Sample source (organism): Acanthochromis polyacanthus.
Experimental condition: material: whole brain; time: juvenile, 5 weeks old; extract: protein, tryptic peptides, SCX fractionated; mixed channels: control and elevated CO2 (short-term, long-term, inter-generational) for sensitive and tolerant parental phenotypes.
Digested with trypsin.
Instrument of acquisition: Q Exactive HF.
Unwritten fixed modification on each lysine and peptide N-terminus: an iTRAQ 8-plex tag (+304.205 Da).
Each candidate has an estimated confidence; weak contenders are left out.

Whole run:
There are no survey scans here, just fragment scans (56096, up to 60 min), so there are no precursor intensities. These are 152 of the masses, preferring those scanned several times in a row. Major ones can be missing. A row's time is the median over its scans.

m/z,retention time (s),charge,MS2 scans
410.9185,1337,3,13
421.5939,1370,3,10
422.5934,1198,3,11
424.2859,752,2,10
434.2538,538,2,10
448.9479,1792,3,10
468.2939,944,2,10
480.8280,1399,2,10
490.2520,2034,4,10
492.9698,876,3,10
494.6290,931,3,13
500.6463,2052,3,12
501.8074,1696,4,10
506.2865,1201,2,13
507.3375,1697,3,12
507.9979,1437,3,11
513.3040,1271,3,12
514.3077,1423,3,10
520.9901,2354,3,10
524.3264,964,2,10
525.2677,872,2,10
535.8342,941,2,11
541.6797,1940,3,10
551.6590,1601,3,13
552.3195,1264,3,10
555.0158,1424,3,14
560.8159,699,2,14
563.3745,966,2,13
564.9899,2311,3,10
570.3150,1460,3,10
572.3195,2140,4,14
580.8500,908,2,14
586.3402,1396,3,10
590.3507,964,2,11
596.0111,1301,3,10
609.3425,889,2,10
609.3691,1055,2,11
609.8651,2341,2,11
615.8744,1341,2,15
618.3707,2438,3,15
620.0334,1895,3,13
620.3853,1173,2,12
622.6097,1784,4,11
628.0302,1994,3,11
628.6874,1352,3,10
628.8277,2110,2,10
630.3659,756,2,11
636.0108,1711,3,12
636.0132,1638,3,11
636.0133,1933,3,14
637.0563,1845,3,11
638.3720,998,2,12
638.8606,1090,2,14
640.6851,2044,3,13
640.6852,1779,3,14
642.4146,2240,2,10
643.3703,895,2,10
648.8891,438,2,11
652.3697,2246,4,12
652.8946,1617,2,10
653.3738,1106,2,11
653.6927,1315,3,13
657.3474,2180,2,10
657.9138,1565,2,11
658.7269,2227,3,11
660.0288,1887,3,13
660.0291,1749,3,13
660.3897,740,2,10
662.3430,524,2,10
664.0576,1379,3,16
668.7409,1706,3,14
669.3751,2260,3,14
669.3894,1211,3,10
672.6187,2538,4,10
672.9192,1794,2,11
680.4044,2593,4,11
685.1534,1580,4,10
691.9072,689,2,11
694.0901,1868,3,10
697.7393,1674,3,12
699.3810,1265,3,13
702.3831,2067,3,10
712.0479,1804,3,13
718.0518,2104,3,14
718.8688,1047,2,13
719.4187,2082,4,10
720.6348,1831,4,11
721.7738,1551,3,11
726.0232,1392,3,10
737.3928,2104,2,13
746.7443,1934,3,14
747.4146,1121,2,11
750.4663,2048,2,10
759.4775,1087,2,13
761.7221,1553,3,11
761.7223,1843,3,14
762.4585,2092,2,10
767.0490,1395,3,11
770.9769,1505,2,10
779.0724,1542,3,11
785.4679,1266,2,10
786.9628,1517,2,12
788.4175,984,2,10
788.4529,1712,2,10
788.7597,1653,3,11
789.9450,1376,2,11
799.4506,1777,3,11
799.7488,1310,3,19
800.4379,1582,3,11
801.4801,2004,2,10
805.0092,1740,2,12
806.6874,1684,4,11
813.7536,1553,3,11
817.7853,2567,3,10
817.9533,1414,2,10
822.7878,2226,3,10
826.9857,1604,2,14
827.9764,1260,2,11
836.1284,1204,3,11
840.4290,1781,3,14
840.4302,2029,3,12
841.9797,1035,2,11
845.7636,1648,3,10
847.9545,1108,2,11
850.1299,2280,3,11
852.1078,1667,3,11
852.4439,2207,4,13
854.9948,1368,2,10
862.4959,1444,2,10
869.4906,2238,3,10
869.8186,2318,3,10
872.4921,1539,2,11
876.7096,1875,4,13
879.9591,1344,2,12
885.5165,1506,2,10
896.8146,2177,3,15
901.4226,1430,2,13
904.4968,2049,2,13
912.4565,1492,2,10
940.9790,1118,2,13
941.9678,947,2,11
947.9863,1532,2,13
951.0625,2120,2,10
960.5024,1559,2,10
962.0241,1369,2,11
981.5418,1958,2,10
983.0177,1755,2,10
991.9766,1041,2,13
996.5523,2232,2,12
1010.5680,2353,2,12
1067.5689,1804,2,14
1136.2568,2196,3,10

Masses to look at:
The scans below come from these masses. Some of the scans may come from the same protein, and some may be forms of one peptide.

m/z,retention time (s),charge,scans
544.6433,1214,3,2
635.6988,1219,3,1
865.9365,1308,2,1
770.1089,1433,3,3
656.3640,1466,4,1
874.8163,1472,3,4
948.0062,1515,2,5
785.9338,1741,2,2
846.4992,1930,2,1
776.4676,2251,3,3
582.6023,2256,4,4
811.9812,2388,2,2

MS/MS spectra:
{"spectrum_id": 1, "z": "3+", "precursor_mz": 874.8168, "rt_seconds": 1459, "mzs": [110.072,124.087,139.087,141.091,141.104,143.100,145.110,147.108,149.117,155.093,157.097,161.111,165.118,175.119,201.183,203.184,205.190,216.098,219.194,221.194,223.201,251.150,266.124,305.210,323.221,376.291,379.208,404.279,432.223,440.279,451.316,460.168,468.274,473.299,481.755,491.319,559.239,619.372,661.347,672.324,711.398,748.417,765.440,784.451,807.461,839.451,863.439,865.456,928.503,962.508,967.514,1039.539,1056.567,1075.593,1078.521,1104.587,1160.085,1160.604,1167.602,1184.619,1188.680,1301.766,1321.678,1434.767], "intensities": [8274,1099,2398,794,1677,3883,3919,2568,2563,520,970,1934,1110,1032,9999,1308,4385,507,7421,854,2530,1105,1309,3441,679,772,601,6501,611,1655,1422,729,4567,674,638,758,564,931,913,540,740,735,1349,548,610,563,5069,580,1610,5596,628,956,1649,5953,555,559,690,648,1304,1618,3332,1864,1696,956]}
Fragment assignments: y4 (765.440), y5 +Y (928.503), y6 +Q (1056.567), y7 +Q (1184.619), y8 +H (1321.678), y8++ (661.347), y9 +L (1434.767), b1 +V (404.279), b2 +S (491.319), b3 +Q (619.372), b4 +E (748.417), b5 +D (863.439), b6 +V (962.508), b7 +L (1075.593), b8 +I (1188.680), b9 +L (1301.766), y6-NH3 (1039.539), y7-NH3 (1167.602), b2-H2O (473.299), b10-NH3++ (711.398), b12-NH3++ (839.451), a1 (376.291), int. SQ (216.098), int. LH (251.150), int. HQ (266.124), int. LHQ (379.208), int. SQED (460.168), immonium H (110.072), cleaved tag (305.210)
Peptide candidates:
1. VSQEDVLILHQQYKDQA (prob. 0.99)
Source protein: Proteasome subunit beta (A0A3Q1GFC5)

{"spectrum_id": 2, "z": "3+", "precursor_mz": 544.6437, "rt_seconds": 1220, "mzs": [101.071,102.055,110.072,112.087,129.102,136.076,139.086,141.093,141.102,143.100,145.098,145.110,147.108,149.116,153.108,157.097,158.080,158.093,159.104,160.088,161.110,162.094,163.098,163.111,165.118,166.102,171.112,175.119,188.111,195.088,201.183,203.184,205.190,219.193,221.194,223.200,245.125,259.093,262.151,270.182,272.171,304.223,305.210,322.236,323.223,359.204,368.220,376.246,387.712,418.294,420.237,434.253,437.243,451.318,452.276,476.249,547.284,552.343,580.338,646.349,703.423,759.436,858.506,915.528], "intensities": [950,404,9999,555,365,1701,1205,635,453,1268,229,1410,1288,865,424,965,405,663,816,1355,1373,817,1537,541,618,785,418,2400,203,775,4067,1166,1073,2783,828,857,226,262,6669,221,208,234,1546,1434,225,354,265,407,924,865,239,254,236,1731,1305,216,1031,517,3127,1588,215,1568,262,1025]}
Fragment assignments: y1 +R (175.119), y2 +S (262.151), y4 +VD (476.249), y5 +A (547.284), y6 +V (646.349), y7 +I (759.436), y8 +V (858.506), y9 +G (915.528), b1 +F (452.276), b2 +Q (580.338), b3++ +H (359.204), b4++ +G (387.712), b5++ +V (437.243), y1-NH3 (158.093), y2-NH3 (245.125), a2 (552.343), int. GV-CO (129.102), int. GV (157.097), int. VA (171.112), int. HG (195.088), int. GVI (270.182), immonium Q (101.071), immonium H (110.072), immonium R-NH3 (112.087)
Peptide candidates:
1. FQHGVIVAVDSR (prob. 0.99)
Source protein: Proteasome subunit beta (A0A3Q1GFC5)

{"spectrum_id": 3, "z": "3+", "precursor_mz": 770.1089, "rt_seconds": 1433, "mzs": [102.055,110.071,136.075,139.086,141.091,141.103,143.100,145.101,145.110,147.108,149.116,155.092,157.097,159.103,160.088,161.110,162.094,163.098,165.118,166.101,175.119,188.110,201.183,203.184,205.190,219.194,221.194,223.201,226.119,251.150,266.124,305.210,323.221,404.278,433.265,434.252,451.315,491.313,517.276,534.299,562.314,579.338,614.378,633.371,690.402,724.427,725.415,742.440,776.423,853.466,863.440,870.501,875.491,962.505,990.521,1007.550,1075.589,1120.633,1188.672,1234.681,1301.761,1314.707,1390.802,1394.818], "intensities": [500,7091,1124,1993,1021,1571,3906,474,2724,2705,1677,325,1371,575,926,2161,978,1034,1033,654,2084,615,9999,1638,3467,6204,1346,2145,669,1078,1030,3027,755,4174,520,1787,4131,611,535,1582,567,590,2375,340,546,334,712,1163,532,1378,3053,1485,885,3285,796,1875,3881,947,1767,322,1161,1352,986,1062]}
Compared with scan 1, this peptide measures about 314.12 Da lighter. Recurring here: that scan's b1, b2, b5, b6, b7, b8 and b9. Shifted by that mass: that scan's y4 to 451.315 (y1 here), y5 to 614.378 (y2 here), y6 to 742.440 (y3 here), y7 to 870.501 (y4 here), y8 to 1007.550 (y5 here).
Fragment assignments: y1 +K (451.315), y2 +Y (614.378), y3 +Q (742.440), y4 +Q (870.501), y5 +H (1007.550), y6 +L (1120.633), b1 +V (404.278), b2 +S (491.313), b5 +QED (863.440), b6 +V (962.505), b7 +L (1075.589), b8 +I (1188.672), b9 +L (1301.761), y3-H2O (724.427), y3-NH3 (725.415), y4-NH3 (853.466), y5-NH3 (990.521), immonium E (102.055), immonium H (110.071), immonium Y (136.075), cleaved tag (305.210)
Peptide candidates:
1. VSQEDVLILHQQYK (prob. 0.99)
Source protein: Proteasome subunit beta (A0A3Q1GFC5)
Probably mixed in: EAGKPQVDEIVPVYR (3+, m/z 770.11): y1 (175.119), y4 (534.299), b3 (562.314), y5 (633.371), y7 (875.491), y11 (1314.707)

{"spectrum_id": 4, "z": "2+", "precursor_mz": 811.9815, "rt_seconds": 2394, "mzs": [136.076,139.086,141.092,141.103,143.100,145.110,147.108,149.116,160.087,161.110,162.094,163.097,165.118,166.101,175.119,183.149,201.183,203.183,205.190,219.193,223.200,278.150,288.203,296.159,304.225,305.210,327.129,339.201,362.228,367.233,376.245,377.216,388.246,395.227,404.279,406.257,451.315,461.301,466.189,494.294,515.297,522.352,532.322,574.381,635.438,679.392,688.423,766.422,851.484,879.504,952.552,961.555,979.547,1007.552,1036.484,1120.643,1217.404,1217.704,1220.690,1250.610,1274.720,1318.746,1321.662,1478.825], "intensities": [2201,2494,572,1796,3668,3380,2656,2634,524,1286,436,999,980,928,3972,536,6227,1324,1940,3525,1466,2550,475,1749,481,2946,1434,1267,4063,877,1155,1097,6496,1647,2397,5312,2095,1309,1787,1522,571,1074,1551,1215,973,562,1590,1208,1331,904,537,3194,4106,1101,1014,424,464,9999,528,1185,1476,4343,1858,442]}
Fragment assignments: y1 +R (175.119), y2 +L (288.203), y4 +PF (532.322), y5 +F (679.392), y6 +S (766.422), y7 +L (879.504), y8 +Q (1007.552), y9 +L (1120.643), y10 +P (1217.704), b1 +T (406.257), y4-NH3 (515.297), b9-NH3 (1318.746), int. PLQ (339.201), cleaved tag (305.210)
Peptide candidates:
1. TPLQLSFPFLR (prob. 0.99)
Source protein: Cold shock domain containing C2 (A0A3Q1FEJ2)

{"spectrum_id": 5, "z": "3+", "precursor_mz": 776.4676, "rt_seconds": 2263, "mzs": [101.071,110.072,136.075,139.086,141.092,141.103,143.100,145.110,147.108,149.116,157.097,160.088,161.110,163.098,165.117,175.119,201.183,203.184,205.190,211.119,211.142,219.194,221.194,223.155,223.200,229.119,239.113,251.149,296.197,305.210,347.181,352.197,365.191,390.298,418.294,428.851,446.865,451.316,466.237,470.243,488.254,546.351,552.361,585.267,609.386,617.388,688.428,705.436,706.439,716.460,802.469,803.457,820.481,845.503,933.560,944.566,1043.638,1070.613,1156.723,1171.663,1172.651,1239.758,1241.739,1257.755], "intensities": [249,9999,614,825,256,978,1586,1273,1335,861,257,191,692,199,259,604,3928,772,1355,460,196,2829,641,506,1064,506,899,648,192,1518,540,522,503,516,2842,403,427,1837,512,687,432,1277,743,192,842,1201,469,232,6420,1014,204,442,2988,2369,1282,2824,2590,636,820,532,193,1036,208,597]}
Fragment assignments: y1 +K (451.316), y2 +T (552.361), y3 +G (609.386), y4 +P (706.439), y5 +N (820.481), y6 +L (933.560), y7 +H (1070.613), y8 +T (1171.663), b1 +I (418.294), b2 +Q (546.351), b3 +A (617.388), b4 +V (716.460), b5 +E (845.503), b6 +V (944.566), b7 +V (1043.638), b8 +I (1156.723), b9 +T (1257.755), y3-H2O++ (296.197), y4-H2O (688.428), y5-H2O (802.469), y5-NH3 (803.457), b9-H2O (1239.758), a1 (390.298), int. TH-CO (211.119), int. HL-CO (223.155), int. VE (229.119), int. TH (239.113), int. HL (251.149), int. ITH (352.197), int. HLN (365.191), int. THLN (466.237), immonium Q (101.071), immonium H (110.072), cleaved tag (305.210)
Peptide candidates:
1. IQAVEVVITHLNPGTK (prob. 0.99)
Source protein: Cold shock domain containing C2 (A0A3Q1FEJ2)

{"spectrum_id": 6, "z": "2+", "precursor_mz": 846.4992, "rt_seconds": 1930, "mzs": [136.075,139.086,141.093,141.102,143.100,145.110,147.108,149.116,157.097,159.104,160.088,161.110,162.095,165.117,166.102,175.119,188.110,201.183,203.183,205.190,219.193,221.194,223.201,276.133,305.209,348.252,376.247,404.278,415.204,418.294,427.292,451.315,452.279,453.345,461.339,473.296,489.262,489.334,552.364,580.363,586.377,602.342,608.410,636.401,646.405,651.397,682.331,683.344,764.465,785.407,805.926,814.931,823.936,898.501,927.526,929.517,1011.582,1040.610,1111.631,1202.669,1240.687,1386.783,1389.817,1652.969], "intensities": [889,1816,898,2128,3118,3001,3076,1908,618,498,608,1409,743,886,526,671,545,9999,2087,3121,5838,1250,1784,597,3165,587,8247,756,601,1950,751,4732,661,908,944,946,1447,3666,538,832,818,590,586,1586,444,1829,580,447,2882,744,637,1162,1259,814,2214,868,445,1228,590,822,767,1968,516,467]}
Fragment assignments: y1 +K (451.315), y2 +E (580.363), y3 +A (651.397), y7 (1202.669), b1 +A (376.247), b2 +I (489.334), b3 +F (636.401), b4 +Q (764.465), b5 +Y (927.526), b6 +I (1040.610), b7 +A (1111.631), b8 +E (1240.687), a1 (348.252), a2 (461.339), a3 (608.410), immonium Y (136.075)
Peptide candidates:
1. AIFQYIAEK selected as M+1 (prob. 0.90)
Source protein: glutathione transferase (A0A3Q1ECN0)

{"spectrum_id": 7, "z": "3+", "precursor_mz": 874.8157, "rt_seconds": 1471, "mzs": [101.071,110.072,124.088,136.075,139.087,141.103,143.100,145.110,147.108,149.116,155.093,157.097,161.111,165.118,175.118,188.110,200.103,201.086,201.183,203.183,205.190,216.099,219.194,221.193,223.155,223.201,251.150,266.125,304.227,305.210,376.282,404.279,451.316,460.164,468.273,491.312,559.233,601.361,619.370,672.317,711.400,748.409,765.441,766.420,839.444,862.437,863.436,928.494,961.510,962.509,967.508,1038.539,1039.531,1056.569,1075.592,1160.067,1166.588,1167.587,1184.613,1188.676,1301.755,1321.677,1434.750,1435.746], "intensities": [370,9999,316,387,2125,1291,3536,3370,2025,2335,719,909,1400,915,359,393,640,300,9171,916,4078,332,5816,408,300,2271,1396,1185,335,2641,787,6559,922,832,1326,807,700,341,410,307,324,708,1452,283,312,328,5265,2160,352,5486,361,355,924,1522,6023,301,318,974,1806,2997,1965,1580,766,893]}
The same precursor as scan 1 and at about the same time. Shared peaks include that scan's b8, b9, y4, y5, y6, y7, y8 and y9.
Fragment assignments: y4 (765.441), y5 +Y (928.494), y6 +Q (1056.569), y7 +Q (1184.613), y8 +H (1321.677), y9 +L (1434.750), b1 +V (404.279), b2 +S (491.312), b3 +Q (619.370), b4 +E (748.409), b5 +D (863.436), b6 +V (962.509), b7 +L (1075.592), b8 +I (1188.676), b9 +L (1301.755), y2-H2O (200.103), y2-NH3 (201.086), y6-H2O (1038.539), y6-NH3 (1039.531), y7-H2O (1166.588), y7-NH3 (1167.587), b3-H2O (601.361), b10-NH3++ (711.400), b12-NH3++ (839.444), a1 (376.282), int. SQ (216.099), int. LH-CO (223.155), int. LH (251.150), int. HQ (266.125), int. SQED (460.164), immonium Q (101.071), immonium H (110.072), immonium Y (136.075), cleaved tag (305.210), y9 M+1 (1435.746)
Peptide candidates:
1. VSQEDVLILHQQYKDQA (prob. 0.99)
Source protein: Proteasome subunit beta (A0A3Q1GFC5)

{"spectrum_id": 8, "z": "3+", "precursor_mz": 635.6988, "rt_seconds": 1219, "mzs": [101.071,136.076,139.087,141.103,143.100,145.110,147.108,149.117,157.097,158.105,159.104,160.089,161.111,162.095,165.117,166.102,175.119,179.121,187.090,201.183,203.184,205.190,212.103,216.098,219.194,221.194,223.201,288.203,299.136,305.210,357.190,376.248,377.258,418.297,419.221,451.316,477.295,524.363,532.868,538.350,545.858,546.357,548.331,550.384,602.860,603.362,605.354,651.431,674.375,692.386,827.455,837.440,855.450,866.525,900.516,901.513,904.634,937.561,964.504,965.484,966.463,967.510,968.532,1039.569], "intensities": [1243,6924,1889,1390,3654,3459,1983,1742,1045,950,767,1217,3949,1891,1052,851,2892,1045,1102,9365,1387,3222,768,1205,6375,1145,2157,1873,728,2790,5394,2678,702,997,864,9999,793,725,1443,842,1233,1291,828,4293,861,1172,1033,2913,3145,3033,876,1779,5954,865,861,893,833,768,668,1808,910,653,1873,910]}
Fragment assignments: y1 +K (451.316), y2 +V (550.384), y3 +T (651.431), y5 +SQ (866.525), y6 +A (937.561), b1 +A (376.248), b2 +T (477.295), b3 +A (548.331), b4 +G (605.354), b5 +S (692.386), b6 +Y (855.450), b7 +I (968.532), b8 +A (1039.569), b5-H2O (674.375), b6-H2O (837.440), a6 (827.455), int. AGS (216.098), immonium Q (101.071), immonium Y (136.076), cleaved tag (305.210)
Peptide candidates:
1. ATAGSYIASQTVK (prob. 0.99)
Source protein: Proteasome subunit beta (A0A3Q1GFC5)

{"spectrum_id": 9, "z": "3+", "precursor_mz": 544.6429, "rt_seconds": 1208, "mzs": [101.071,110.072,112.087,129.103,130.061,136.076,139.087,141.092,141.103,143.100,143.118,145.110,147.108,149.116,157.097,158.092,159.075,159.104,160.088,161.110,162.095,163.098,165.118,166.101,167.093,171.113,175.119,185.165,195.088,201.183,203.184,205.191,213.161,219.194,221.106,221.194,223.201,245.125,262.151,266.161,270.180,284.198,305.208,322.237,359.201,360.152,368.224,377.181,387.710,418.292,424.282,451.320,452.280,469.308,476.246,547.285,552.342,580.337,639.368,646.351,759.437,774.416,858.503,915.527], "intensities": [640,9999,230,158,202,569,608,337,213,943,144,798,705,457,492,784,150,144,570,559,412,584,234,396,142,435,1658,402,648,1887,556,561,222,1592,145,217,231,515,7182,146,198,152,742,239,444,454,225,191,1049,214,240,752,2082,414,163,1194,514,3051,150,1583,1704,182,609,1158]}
Same precursor as scan 2 and at about the same time. Shared peaks include scan 2's y1, y2, y4, y5, y6, y7, y8 and y9.
Fragment assignments: y1 +R (175.119), y2 +S (262.151), y3 +D (377.181), y4 +V (476.246), y5 +A (547.285), y6 +V (646.351), y7 +I (759.437), y8 +V (858.503), y9 +G (915.527), b1 +F (452.280), b2 +Q (580.337), b3++ +H (359.201), b4 +G (774.416), b4++ (387.710), y1-NH3 (158.092), y2-NH3 (245.125), y3-NH3 (360.152), a1 (424.282), a2 (552.342), int. GV-CO (129.103), int. VA-CO (143.118), int. GV (157.097), int. HG-CO (167.093), int. VA (171.113), int. VI-CO (185.165), int. HG (195.088), int. VI (213.161), int. GVI (270.180), int. IVA (284.198), immonium Q (101.071), immonium H (110.072), immonium R-NH3 (112.087)
Peptide candidates:
1. FQHGVIVAVDSR (prob. 0.99)
Source protein: Proteasome subunit beta (A0A3Q1GFC5)

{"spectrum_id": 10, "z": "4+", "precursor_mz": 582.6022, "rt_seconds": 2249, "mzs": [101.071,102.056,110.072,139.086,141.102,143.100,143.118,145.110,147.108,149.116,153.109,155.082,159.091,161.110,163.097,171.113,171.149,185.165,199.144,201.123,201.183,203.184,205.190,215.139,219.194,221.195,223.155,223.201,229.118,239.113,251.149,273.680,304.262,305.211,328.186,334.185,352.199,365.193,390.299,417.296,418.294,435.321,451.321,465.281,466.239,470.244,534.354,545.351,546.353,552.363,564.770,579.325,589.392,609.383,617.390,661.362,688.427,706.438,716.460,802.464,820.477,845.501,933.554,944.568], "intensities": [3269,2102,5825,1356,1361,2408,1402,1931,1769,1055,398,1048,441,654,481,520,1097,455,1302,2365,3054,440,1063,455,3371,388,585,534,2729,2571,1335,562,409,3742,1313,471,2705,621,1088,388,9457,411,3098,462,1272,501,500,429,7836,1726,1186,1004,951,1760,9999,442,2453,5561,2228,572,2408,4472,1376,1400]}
Same neutral mass as scan 5, in a different charge state and at about the same time. The peaks in common include scan 5's b5, b6, y1, y2, y3, y4, y5 and y6.
Fragment assignments: y1 +K (451.321), y2 +T (552.363), y3 +G (609.383), y4 +P (706.438), y5 +N (820.477), y6 +L (933.554), b1 +I (418.294), b2 +Q (546.353), b3 +A (617.390), b4 +V (716.460), b5 +E (845.501), b6 +V (944.568), y2-H2O (534.354), y4-H2O (688.427), y5-H2O (802.464), a1 (390.299), a3 (589.392), int. AV-CO (143.118), int. PG (155.082), int. AV (171.113), int. VV-CO (171.149), int. VV (199.144), int. VE-CO (201.123), int. IT (215.139), int. HL-CO (223.155), int. VE (229.118), int. TH (239.113), int. HL (251.149), int. VEV (328.186), int. ITH-H2O (334.185), int. ITH (352.199), int. HLN (365.193), int. ITHL (465.281), int. THLN (466.239), immonium Q (101.071), immonium E (102.056), immonium H (110.072), cleaved tag (305.211)
Peptide candidates:
1. IQAVEVVITHLNPGTK (prob. 0.99)
Source protein: Cold shock domain containing C2 (A0A3Q1FEJ2)

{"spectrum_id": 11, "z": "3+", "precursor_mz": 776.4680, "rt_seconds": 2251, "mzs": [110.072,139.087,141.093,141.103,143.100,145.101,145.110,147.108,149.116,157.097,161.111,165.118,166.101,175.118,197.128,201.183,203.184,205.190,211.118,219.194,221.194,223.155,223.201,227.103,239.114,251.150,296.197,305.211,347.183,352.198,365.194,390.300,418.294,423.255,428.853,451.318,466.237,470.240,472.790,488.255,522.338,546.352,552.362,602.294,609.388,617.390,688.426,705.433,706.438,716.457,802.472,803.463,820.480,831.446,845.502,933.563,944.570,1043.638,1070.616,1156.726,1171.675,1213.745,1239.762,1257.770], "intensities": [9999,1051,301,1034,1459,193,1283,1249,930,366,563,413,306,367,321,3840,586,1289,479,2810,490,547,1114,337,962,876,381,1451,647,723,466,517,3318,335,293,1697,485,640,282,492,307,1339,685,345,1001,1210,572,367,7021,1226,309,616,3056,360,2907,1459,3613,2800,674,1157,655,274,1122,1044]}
The same precursor as scan 5 and at about the same time. The peaks in common include scan 5's y1, y2, y3, y4, y5, y6, y7 and y8.
Fragment assignments: y1 +K (451.318), y2 +T (552.362), y3 +G (609.388), y4 +P (706.438), y5 +N (820.480), y6 +L (933.563), y7 +H (1070.616), y8 +T (1171.675), b1 +I (418.294), b2 +Q (546.352), b3 +A (617.390), b4 +V (716.457), b5 +E (845.502), b6 +V (944.570), b7 +V (1043.638), b8 +I (1156.726), b9 +T (1257.770), y4-H2O (688.426), y5-H2O (802.472), y5-NH3 (803.463), b9-H2O (1239.762), a1 (390.300), int. TH-CO (211.118), int. HL-CO (223.155), int. TH (239.114), int. HL (251.150), int. ITH (352.198), int. HLN (365.194), int. THLN (466.237), immonium H (110.072), cleaved tag (305.211)
Peptide candidates:
1. IQAVEVVITHLNPGTK (prob. 0.99)
Source protein: Cold shock domain containing C2 (A0A3Q1FEJ2)

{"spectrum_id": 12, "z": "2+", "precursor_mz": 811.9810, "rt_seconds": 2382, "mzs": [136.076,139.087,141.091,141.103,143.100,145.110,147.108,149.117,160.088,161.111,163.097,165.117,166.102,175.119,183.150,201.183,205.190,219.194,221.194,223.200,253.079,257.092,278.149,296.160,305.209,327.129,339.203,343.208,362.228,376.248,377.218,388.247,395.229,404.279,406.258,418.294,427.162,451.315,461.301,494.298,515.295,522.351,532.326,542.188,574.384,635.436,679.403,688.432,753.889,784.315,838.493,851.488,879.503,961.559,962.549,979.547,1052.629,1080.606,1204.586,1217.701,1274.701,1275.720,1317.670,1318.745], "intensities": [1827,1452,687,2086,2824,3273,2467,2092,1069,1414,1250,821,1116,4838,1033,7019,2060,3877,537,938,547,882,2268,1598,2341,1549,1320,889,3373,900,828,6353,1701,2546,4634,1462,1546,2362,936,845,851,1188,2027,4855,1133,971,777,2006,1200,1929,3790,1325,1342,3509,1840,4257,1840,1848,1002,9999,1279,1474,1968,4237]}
The same precursor as scan 4 and at about the same time. Recurring here: that scan's b1, y1, y4, y5, y7 and y10.
Fragment assignments: y1 +R (175.119), y4 +PFL (532.326), y5 +F (679.403), y7 +LS (879.503), y10 +PLQ (1217.701), b1 +T (406.258), y4-NH3 (515.295), b9-NH3 (1318.745), int. PLQ (339.203), cleaved tag (305.209)
Peptide candidates:
1. TPLQLSFPFLR (prob. 0.99)
Source protein: Cold shock domain containing C2 (A0A3Q1FEJ2)

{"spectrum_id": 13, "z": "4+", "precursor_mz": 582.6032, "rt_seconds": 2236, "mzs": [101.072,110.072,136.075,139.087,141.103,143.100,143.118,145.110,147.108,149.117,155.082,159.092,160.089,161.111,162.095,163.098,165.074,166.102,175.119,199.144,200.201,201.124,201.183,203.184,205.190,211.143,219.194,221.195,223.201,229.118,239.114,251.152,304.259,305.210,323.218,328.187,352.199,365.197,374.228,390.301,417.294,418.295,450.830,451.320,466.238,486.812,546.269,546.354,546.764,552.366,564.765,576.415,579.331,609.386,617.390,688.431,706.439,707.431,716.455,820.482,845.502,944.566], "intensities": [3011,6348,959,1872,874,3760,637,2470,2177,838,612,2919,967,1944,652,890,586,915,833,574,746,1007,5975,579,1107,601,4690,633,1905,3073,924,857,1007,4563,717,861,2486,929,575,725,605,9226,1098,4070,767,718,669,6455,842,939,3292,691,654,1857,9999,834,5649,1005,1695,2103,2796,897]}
The same neutral mass as scan 11, in a different charge state and at about the same time. The peaks in common include scan 11's b4, b5, b6, y1, y2, y3, y4 and y5.
Fragment assignments: y1 +K (451.320), y2 +T (552.366), y3 +G (609.386), y4 +P (706.439), y5 +N (820.482), b1 +I (418.295), b2 +Q (546.354), b3 +A (617.390), b4 +V (716.455), b5 +E (845.502), b6 +V (944.566), y4-H2O (688.431), a1 (390.301), int. PG (155.082), int. VV (199.144), int. VE-CO (201.124), int. VE (229.118), int. TH (239.114), int. HL (251.152), int. VEV (328.187), int. ITH (352.199), int. THLN (466.238), immonium Q (101.072), immonium H (110.072), cleaved tag (305.210)
Peptide candidates:
1. IQAVEVVITHLNPGTK (prob. 0.99)
Source protein: Cold shock domain containing C2 (A0A3Q1FEJ2)

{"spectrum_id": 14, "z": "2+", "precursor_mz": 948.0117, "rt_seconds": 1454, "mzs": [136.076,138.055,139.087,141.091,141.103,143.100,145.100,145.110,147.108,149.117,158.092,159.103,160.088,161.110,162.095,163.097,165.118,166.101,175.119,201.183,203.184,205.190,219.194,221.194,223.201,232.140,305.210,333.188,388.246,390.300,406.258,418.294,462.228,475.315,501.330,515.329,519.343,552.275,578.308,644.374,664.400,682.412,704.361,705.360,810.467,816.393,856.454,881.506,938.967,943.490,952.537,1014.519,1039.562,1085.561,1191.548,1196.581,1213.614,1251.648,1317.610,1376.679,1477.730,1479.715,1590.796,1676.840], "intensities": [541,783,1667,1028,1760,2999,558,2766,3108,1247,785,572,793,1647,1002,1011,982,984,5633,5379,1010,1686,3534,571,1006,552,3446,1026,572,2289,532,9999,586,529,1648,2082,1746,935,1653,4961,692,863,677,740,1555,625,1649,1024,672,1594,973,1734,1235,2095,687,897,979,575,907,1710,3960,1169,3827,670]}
Fragment assignments: y1 +R (175.119), y5 (515.329), y6 +E (644.374), y8 +PD (856.454), y9 +S (943.490), y10 +A (1014.519), y11 +A (1085.561), y12 +Q (1213.614), y13 +Y (1376.679), y14 +T (1477.730), b1 +I (418.294), b2 +T (519.343), b3 +Y (682.412), b4 +Q (810.467), b5 +A (881.506), b6 +A (952.537), b7 +S (1039.562), b9 +PD (1251.648), y1-NH3 (158.092), y12-NH3 (1196.581), b2-H2O (501.330), b3-H2O (664.400), a1 (390.300), immonium Y (136.076), cleaved tag (305.210)
Peptide candidates:
1. ITYQAASPDEGALVR (prob. 0.99)
Source protein: Phospholipid-transporting ATPase (A0A3Q1EAD7)

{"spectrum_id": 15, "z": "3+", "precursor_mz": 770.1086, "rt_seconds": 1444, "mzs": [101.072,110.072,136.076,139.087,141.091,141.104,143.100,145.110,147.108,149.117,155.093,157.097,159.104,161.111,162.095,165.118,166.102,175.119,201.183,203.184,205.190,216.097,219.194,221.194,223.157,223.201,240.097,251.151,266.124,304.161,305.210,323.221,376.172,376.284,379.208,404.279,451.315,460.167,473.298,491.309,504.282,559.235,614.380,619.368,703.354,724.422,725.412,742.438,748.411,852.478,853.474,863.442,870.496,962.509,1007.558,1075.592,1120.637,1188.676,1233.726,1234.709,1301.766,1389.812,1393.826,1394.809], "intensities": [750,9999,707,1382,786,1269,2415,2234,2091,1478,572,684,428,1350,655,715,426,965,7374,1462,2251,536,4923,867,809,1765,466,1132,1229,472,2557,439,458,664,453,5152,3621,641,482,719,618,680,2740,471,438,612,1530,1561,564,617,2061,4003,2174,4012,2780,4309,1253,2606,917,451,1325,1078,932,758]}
Same precursor as scan 3 and at about the same time. The peaks in common include scan 3's b8, b9, y1, y2, y3, y4, y5 and y6.
Fragment assignments: y1 +K (451.315), y2 +Y (614.380), y3 +Q (742.438), y4 +Q (870.496), y5 +H (1007.558), y5++ (504.282), y6 +L (1120.637), y7 +I (1233.726), b1 +V (404.279), b2 +S (491.309), b3 +Q (619.368), b4 +E (748.411), b5 +D (863.442), b6 +V (962.509), b7 +L (1075.592), b8 +I (1188.676), b9 +L (1301.766), y3-NH3 (725.412), y4-NH3 (853.474), b2-H2O (473.298), a1 (376.284), int. SQ (216.097), int. LH-CO (223.157), int. LH (251.151), int. HQ (266.124), int. LHQ (379.208), int. SQED (460.167), immonium Q (101.072), immonium H (110.072), immonium Y (136.076), cleaved tag (305.210)
Peptide candidates:
1. VSQEDVLILHQQYK (prob. 0.99)
Source protein: Proteasome subunit beta (A0A3Q1GFC5)

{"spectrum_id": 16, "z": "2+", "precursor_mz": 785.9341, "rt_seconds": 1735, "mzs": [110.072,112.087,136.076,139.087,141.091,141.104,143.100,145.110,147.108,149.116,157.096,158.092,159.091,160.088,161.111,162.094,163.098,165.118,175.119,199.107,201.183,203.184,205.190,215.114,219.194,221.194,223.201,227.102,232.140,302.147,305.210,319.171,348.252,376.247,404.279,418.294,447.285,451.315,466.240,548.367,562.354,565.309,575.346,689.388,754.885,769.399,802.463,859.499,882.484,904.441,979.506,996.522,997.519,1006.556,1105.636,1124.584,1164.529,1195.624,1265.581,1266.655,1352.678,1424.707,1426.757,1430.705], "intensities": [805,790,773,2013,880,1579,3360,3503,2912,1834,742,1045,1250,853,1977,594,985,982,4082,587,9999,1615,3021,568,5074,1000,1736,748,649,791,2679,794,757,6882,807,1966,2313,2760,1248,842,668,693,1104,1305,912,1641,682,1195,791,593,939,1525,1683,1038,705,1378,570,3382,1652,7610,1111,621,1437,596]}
Fragment assignments: y1 +R (175.119), y2 +G (232.140), y3 +S (319.171), y4 +F (466.240), y5 +V (565.309), y7 +GF (769.399), y8 +L (882.484), y9 +N (996.522), y10 +Q (1124.584), y11 +A (1195.624), b1 +A (376.247), b2 +A (447.285), b3 +Q (575.346), b4 +N (689.388), b5 +L (802.463), b6 +G (859.499), b7 +F (1006.556), b8 +V (1105.636), y1-NH3 (158.092), y2-NH3 (215.114), y3-NH3 (302.147), y9-NH3 (979.506), a1 (348.252), immonium R-NH3 (112.087), y9 M+1 (997.519)
Peptide candidates:
1. AAQNLGFVFSGR (prob. 0.99)
Source protein: Phospholipid-transporting ATPase (A0A3Q1EAD7)

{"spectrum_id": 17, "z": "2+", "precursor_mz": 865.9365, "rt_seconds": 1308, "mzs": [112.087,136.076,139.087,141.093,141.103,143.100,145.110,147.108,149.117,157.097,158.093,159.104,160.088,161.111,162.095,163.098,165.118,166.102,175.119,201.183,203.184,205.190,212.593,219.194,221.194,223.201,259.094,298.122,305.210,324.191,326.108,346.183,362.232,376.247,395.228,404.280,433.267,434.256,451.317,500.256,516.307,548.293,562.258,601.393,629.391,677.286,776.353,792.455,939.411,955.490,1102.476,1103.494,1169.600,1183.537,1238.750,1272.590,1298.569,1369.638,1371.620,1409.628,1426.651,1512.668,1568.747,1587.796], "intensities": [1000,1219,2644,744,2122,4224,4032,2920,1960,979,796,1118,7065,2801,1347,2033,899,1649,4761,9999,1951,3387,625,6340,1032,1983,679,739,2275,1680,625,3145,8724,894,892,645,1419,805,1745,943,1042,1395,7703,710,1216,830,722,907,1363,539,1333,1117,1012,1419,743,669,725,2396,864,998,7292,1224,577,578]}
Fragment assignments: y1 +R (175.119), y3 +GN (346.183), y5 +SE (562.258), y6 +D (677.286), y7 +V (776.353), y8 +Y (939.411), y9 +Y (1102.476), y11 +GL (1272.590), y12 +P (1369.638), b1 +G (362.232), b3 +PG (516.307), b4 +L (629.391), b5 +Y (792.455), b8 +YVD (1169.600), y1-NH3 (158.093), a4 (601.393), immonium R-NH3 (112.087), immonium Y (136.076), cleaved tag (305.210)
Peptide candidates:
1. GPGLYYVDSEGNR (prob. 0.99)
Source protein: Proteasome subunit beta (A0A3Q1GFC5)

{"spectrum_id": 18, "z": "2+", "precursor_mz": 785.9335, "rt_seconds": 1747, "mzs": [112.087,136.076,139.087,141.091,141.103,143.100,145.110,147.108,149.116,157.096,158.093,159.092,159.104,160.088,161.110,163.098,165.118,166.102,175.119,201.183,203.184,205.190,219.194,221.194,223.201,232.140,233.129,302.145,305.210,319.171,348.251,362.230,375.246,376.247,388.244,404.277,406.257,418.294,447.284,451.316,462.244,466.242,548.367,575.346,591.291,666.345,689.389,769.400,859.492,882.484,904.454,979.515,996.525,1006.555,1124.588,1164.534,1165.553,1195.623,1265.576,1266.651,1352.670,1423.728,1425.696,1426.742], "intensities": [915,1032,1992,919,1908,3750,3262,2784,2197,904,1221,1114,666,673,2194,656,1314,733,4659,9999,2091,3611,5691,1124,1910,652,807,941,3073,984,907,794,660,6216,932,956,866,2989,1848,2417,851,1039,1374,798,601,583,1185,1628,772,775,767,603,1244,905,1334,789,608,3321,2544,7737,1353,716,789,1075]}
The same precursor as scan 16 and at about the same time. Recurring here: that scan's y2, y3, y4, y7, y8, y9, y10 and y11.
Fragment assignments: y1 +R (175.119), y2 +G (232.140), y3 +S (319.171), y4 +F (466.242), y7 +GFV (769.400), y8 +L (882.484), y9 +N (996.525), y10 +Q (1124.588), y11 +A (1195.623), b1 +A (376.247), b2 +A (447.284), b3 +Q (575.346), b4 +N (689.389), b6 +LG (859.492), b7 +F (1006.555), y1-NH3 (158.093), y3-NH3 (302.145), a1 (348.251), immonium R-NH3 (112.087)
Peptide candidates:
1. AAQNLGFVFSGR (prob. 0.99)
Source protein: Phospholipid-transporting ATPase (A0A3Q1EAD7)

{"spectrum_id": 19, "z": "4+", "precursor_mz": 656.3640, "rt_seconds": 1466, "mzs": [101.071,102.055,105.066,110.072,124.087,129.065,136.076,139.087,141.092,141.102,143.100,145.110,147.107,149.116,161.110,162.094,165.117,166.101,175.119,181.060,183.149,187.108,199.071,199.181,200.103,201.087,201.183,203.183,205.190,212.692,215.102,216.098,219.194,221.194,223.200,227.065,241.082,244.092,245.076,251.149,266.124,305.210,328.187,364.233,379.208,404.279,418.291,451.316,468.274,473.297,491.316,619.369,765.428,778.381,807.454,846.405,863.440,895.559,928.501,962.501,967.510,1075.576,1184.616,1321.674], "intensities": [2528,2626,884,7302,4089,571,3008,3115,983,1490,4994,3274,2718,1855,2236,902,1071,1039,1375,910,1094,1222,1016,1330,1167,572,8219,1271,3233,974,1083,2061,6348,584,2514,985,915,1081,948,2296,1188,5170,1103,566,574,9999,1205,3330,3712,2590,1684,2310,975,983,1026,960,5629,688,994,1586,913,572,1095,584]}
The same neutral mass as scan 7, in a different charge state and at about the same time. Recurring here: that scan's b3, b5, b6, b7, y4, y5, y7 and y8.
Fragment assignments: y4 (765.428), y5 +Y (928.501), y7 +QQ (1184.616), y8 +H (1321.674), b1 +V (404.279), b2 +S (491.316), b3 +Q (619.369), b5 +ED (863.440), b6 +V (962.501), b7 +L (1075.576), y2-H2O (200.103), y2-NH3 (201.087), b2-H2O (473.297), b5-NH3 (846.405), int. DVL (328.187), int. ILH (364.233), int. LHQ (379.208), immonium Q (101.071), immonium E (102.055), immonium H (110.072), immonium Y (136.076), cleaved tag (305.210)
Peptide candidates:
1. VSQEDVLILHQQYKDQA (prob. 0.99)
Source protein: Proteasome subunit beta (A0A3Q1GFC5)

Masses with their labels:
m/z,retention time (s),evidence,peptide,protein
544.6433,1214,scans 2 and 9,FQHGVIVAVDSR,Proteasome subunit beta (A0A3Q1GFC5)
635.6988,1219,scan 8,ATAGSYIASQTVK,Proteasome subunit beta (A0A3Q1GFC5)
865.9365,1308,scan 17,GPGLYYVDSEGNR,Proteasome subunit beta (A0A3Q1GFC5)
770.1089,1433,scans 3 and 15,VSQEDVLILHQQYK,Proteasome subunit beta (A0A3Q1GFC5)
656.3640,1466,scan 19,VSQEDVLILHQQYKDQA,Proteasome subunit beta (A0A3Q1GFC5)
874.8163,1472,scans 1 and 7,VSQEDVLILHQQYKDQA,Proteasome subunit beta (A0A3Q1GFC5)
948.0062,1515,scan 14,ITYQAASPDEGALVR,Phospholipid-transporting ATPase (A0A3Q1EAD7)
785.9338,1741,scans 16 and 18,AAQNLGFVFSGR,Phospholipid-transporting ATPase (A0A3Q1EAD7)
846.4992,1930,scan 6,AIFQYIAEK selected as M+1,glutathione transferase (A0A3Q1ECN0)
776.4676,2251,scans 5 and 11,IQAVEVVITHLNPGTK,Cold shock domain containing C2 (A0A3Q1FEJ2)
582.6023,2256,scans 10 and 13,IQAVEVVITHLNPGTK,Cold shock domain containing C2 (A0A3Q1FEJ2)
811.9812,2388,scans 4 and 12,TPLQLSFPFLR,Cold shock domain containing C2 (A0A3Q1FEJ2)

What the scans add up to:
- Scans 1, 2, 3, 7, 8, 9, 15, 17 and 19: 5 peptides of Proteasome subunit beta (A0A3Q1GFC5). These scans cover residues 98-122, 198-210 and 277-293 of its 293 residues.
- Scans 4, 5, 10, 11, 12 and 13: 2 peptides of Cold shock domain containing C2 (A0A3Q1FEJ2). These scans cover residues 21-31 and 131-146 of its 157 residues.
- Scans 14, 16 and 18: 2 peptides of Phospholipid-transporting ATPase (A0A3Q1EAD7). These scans cover residues 499-525 of its 1164 residues.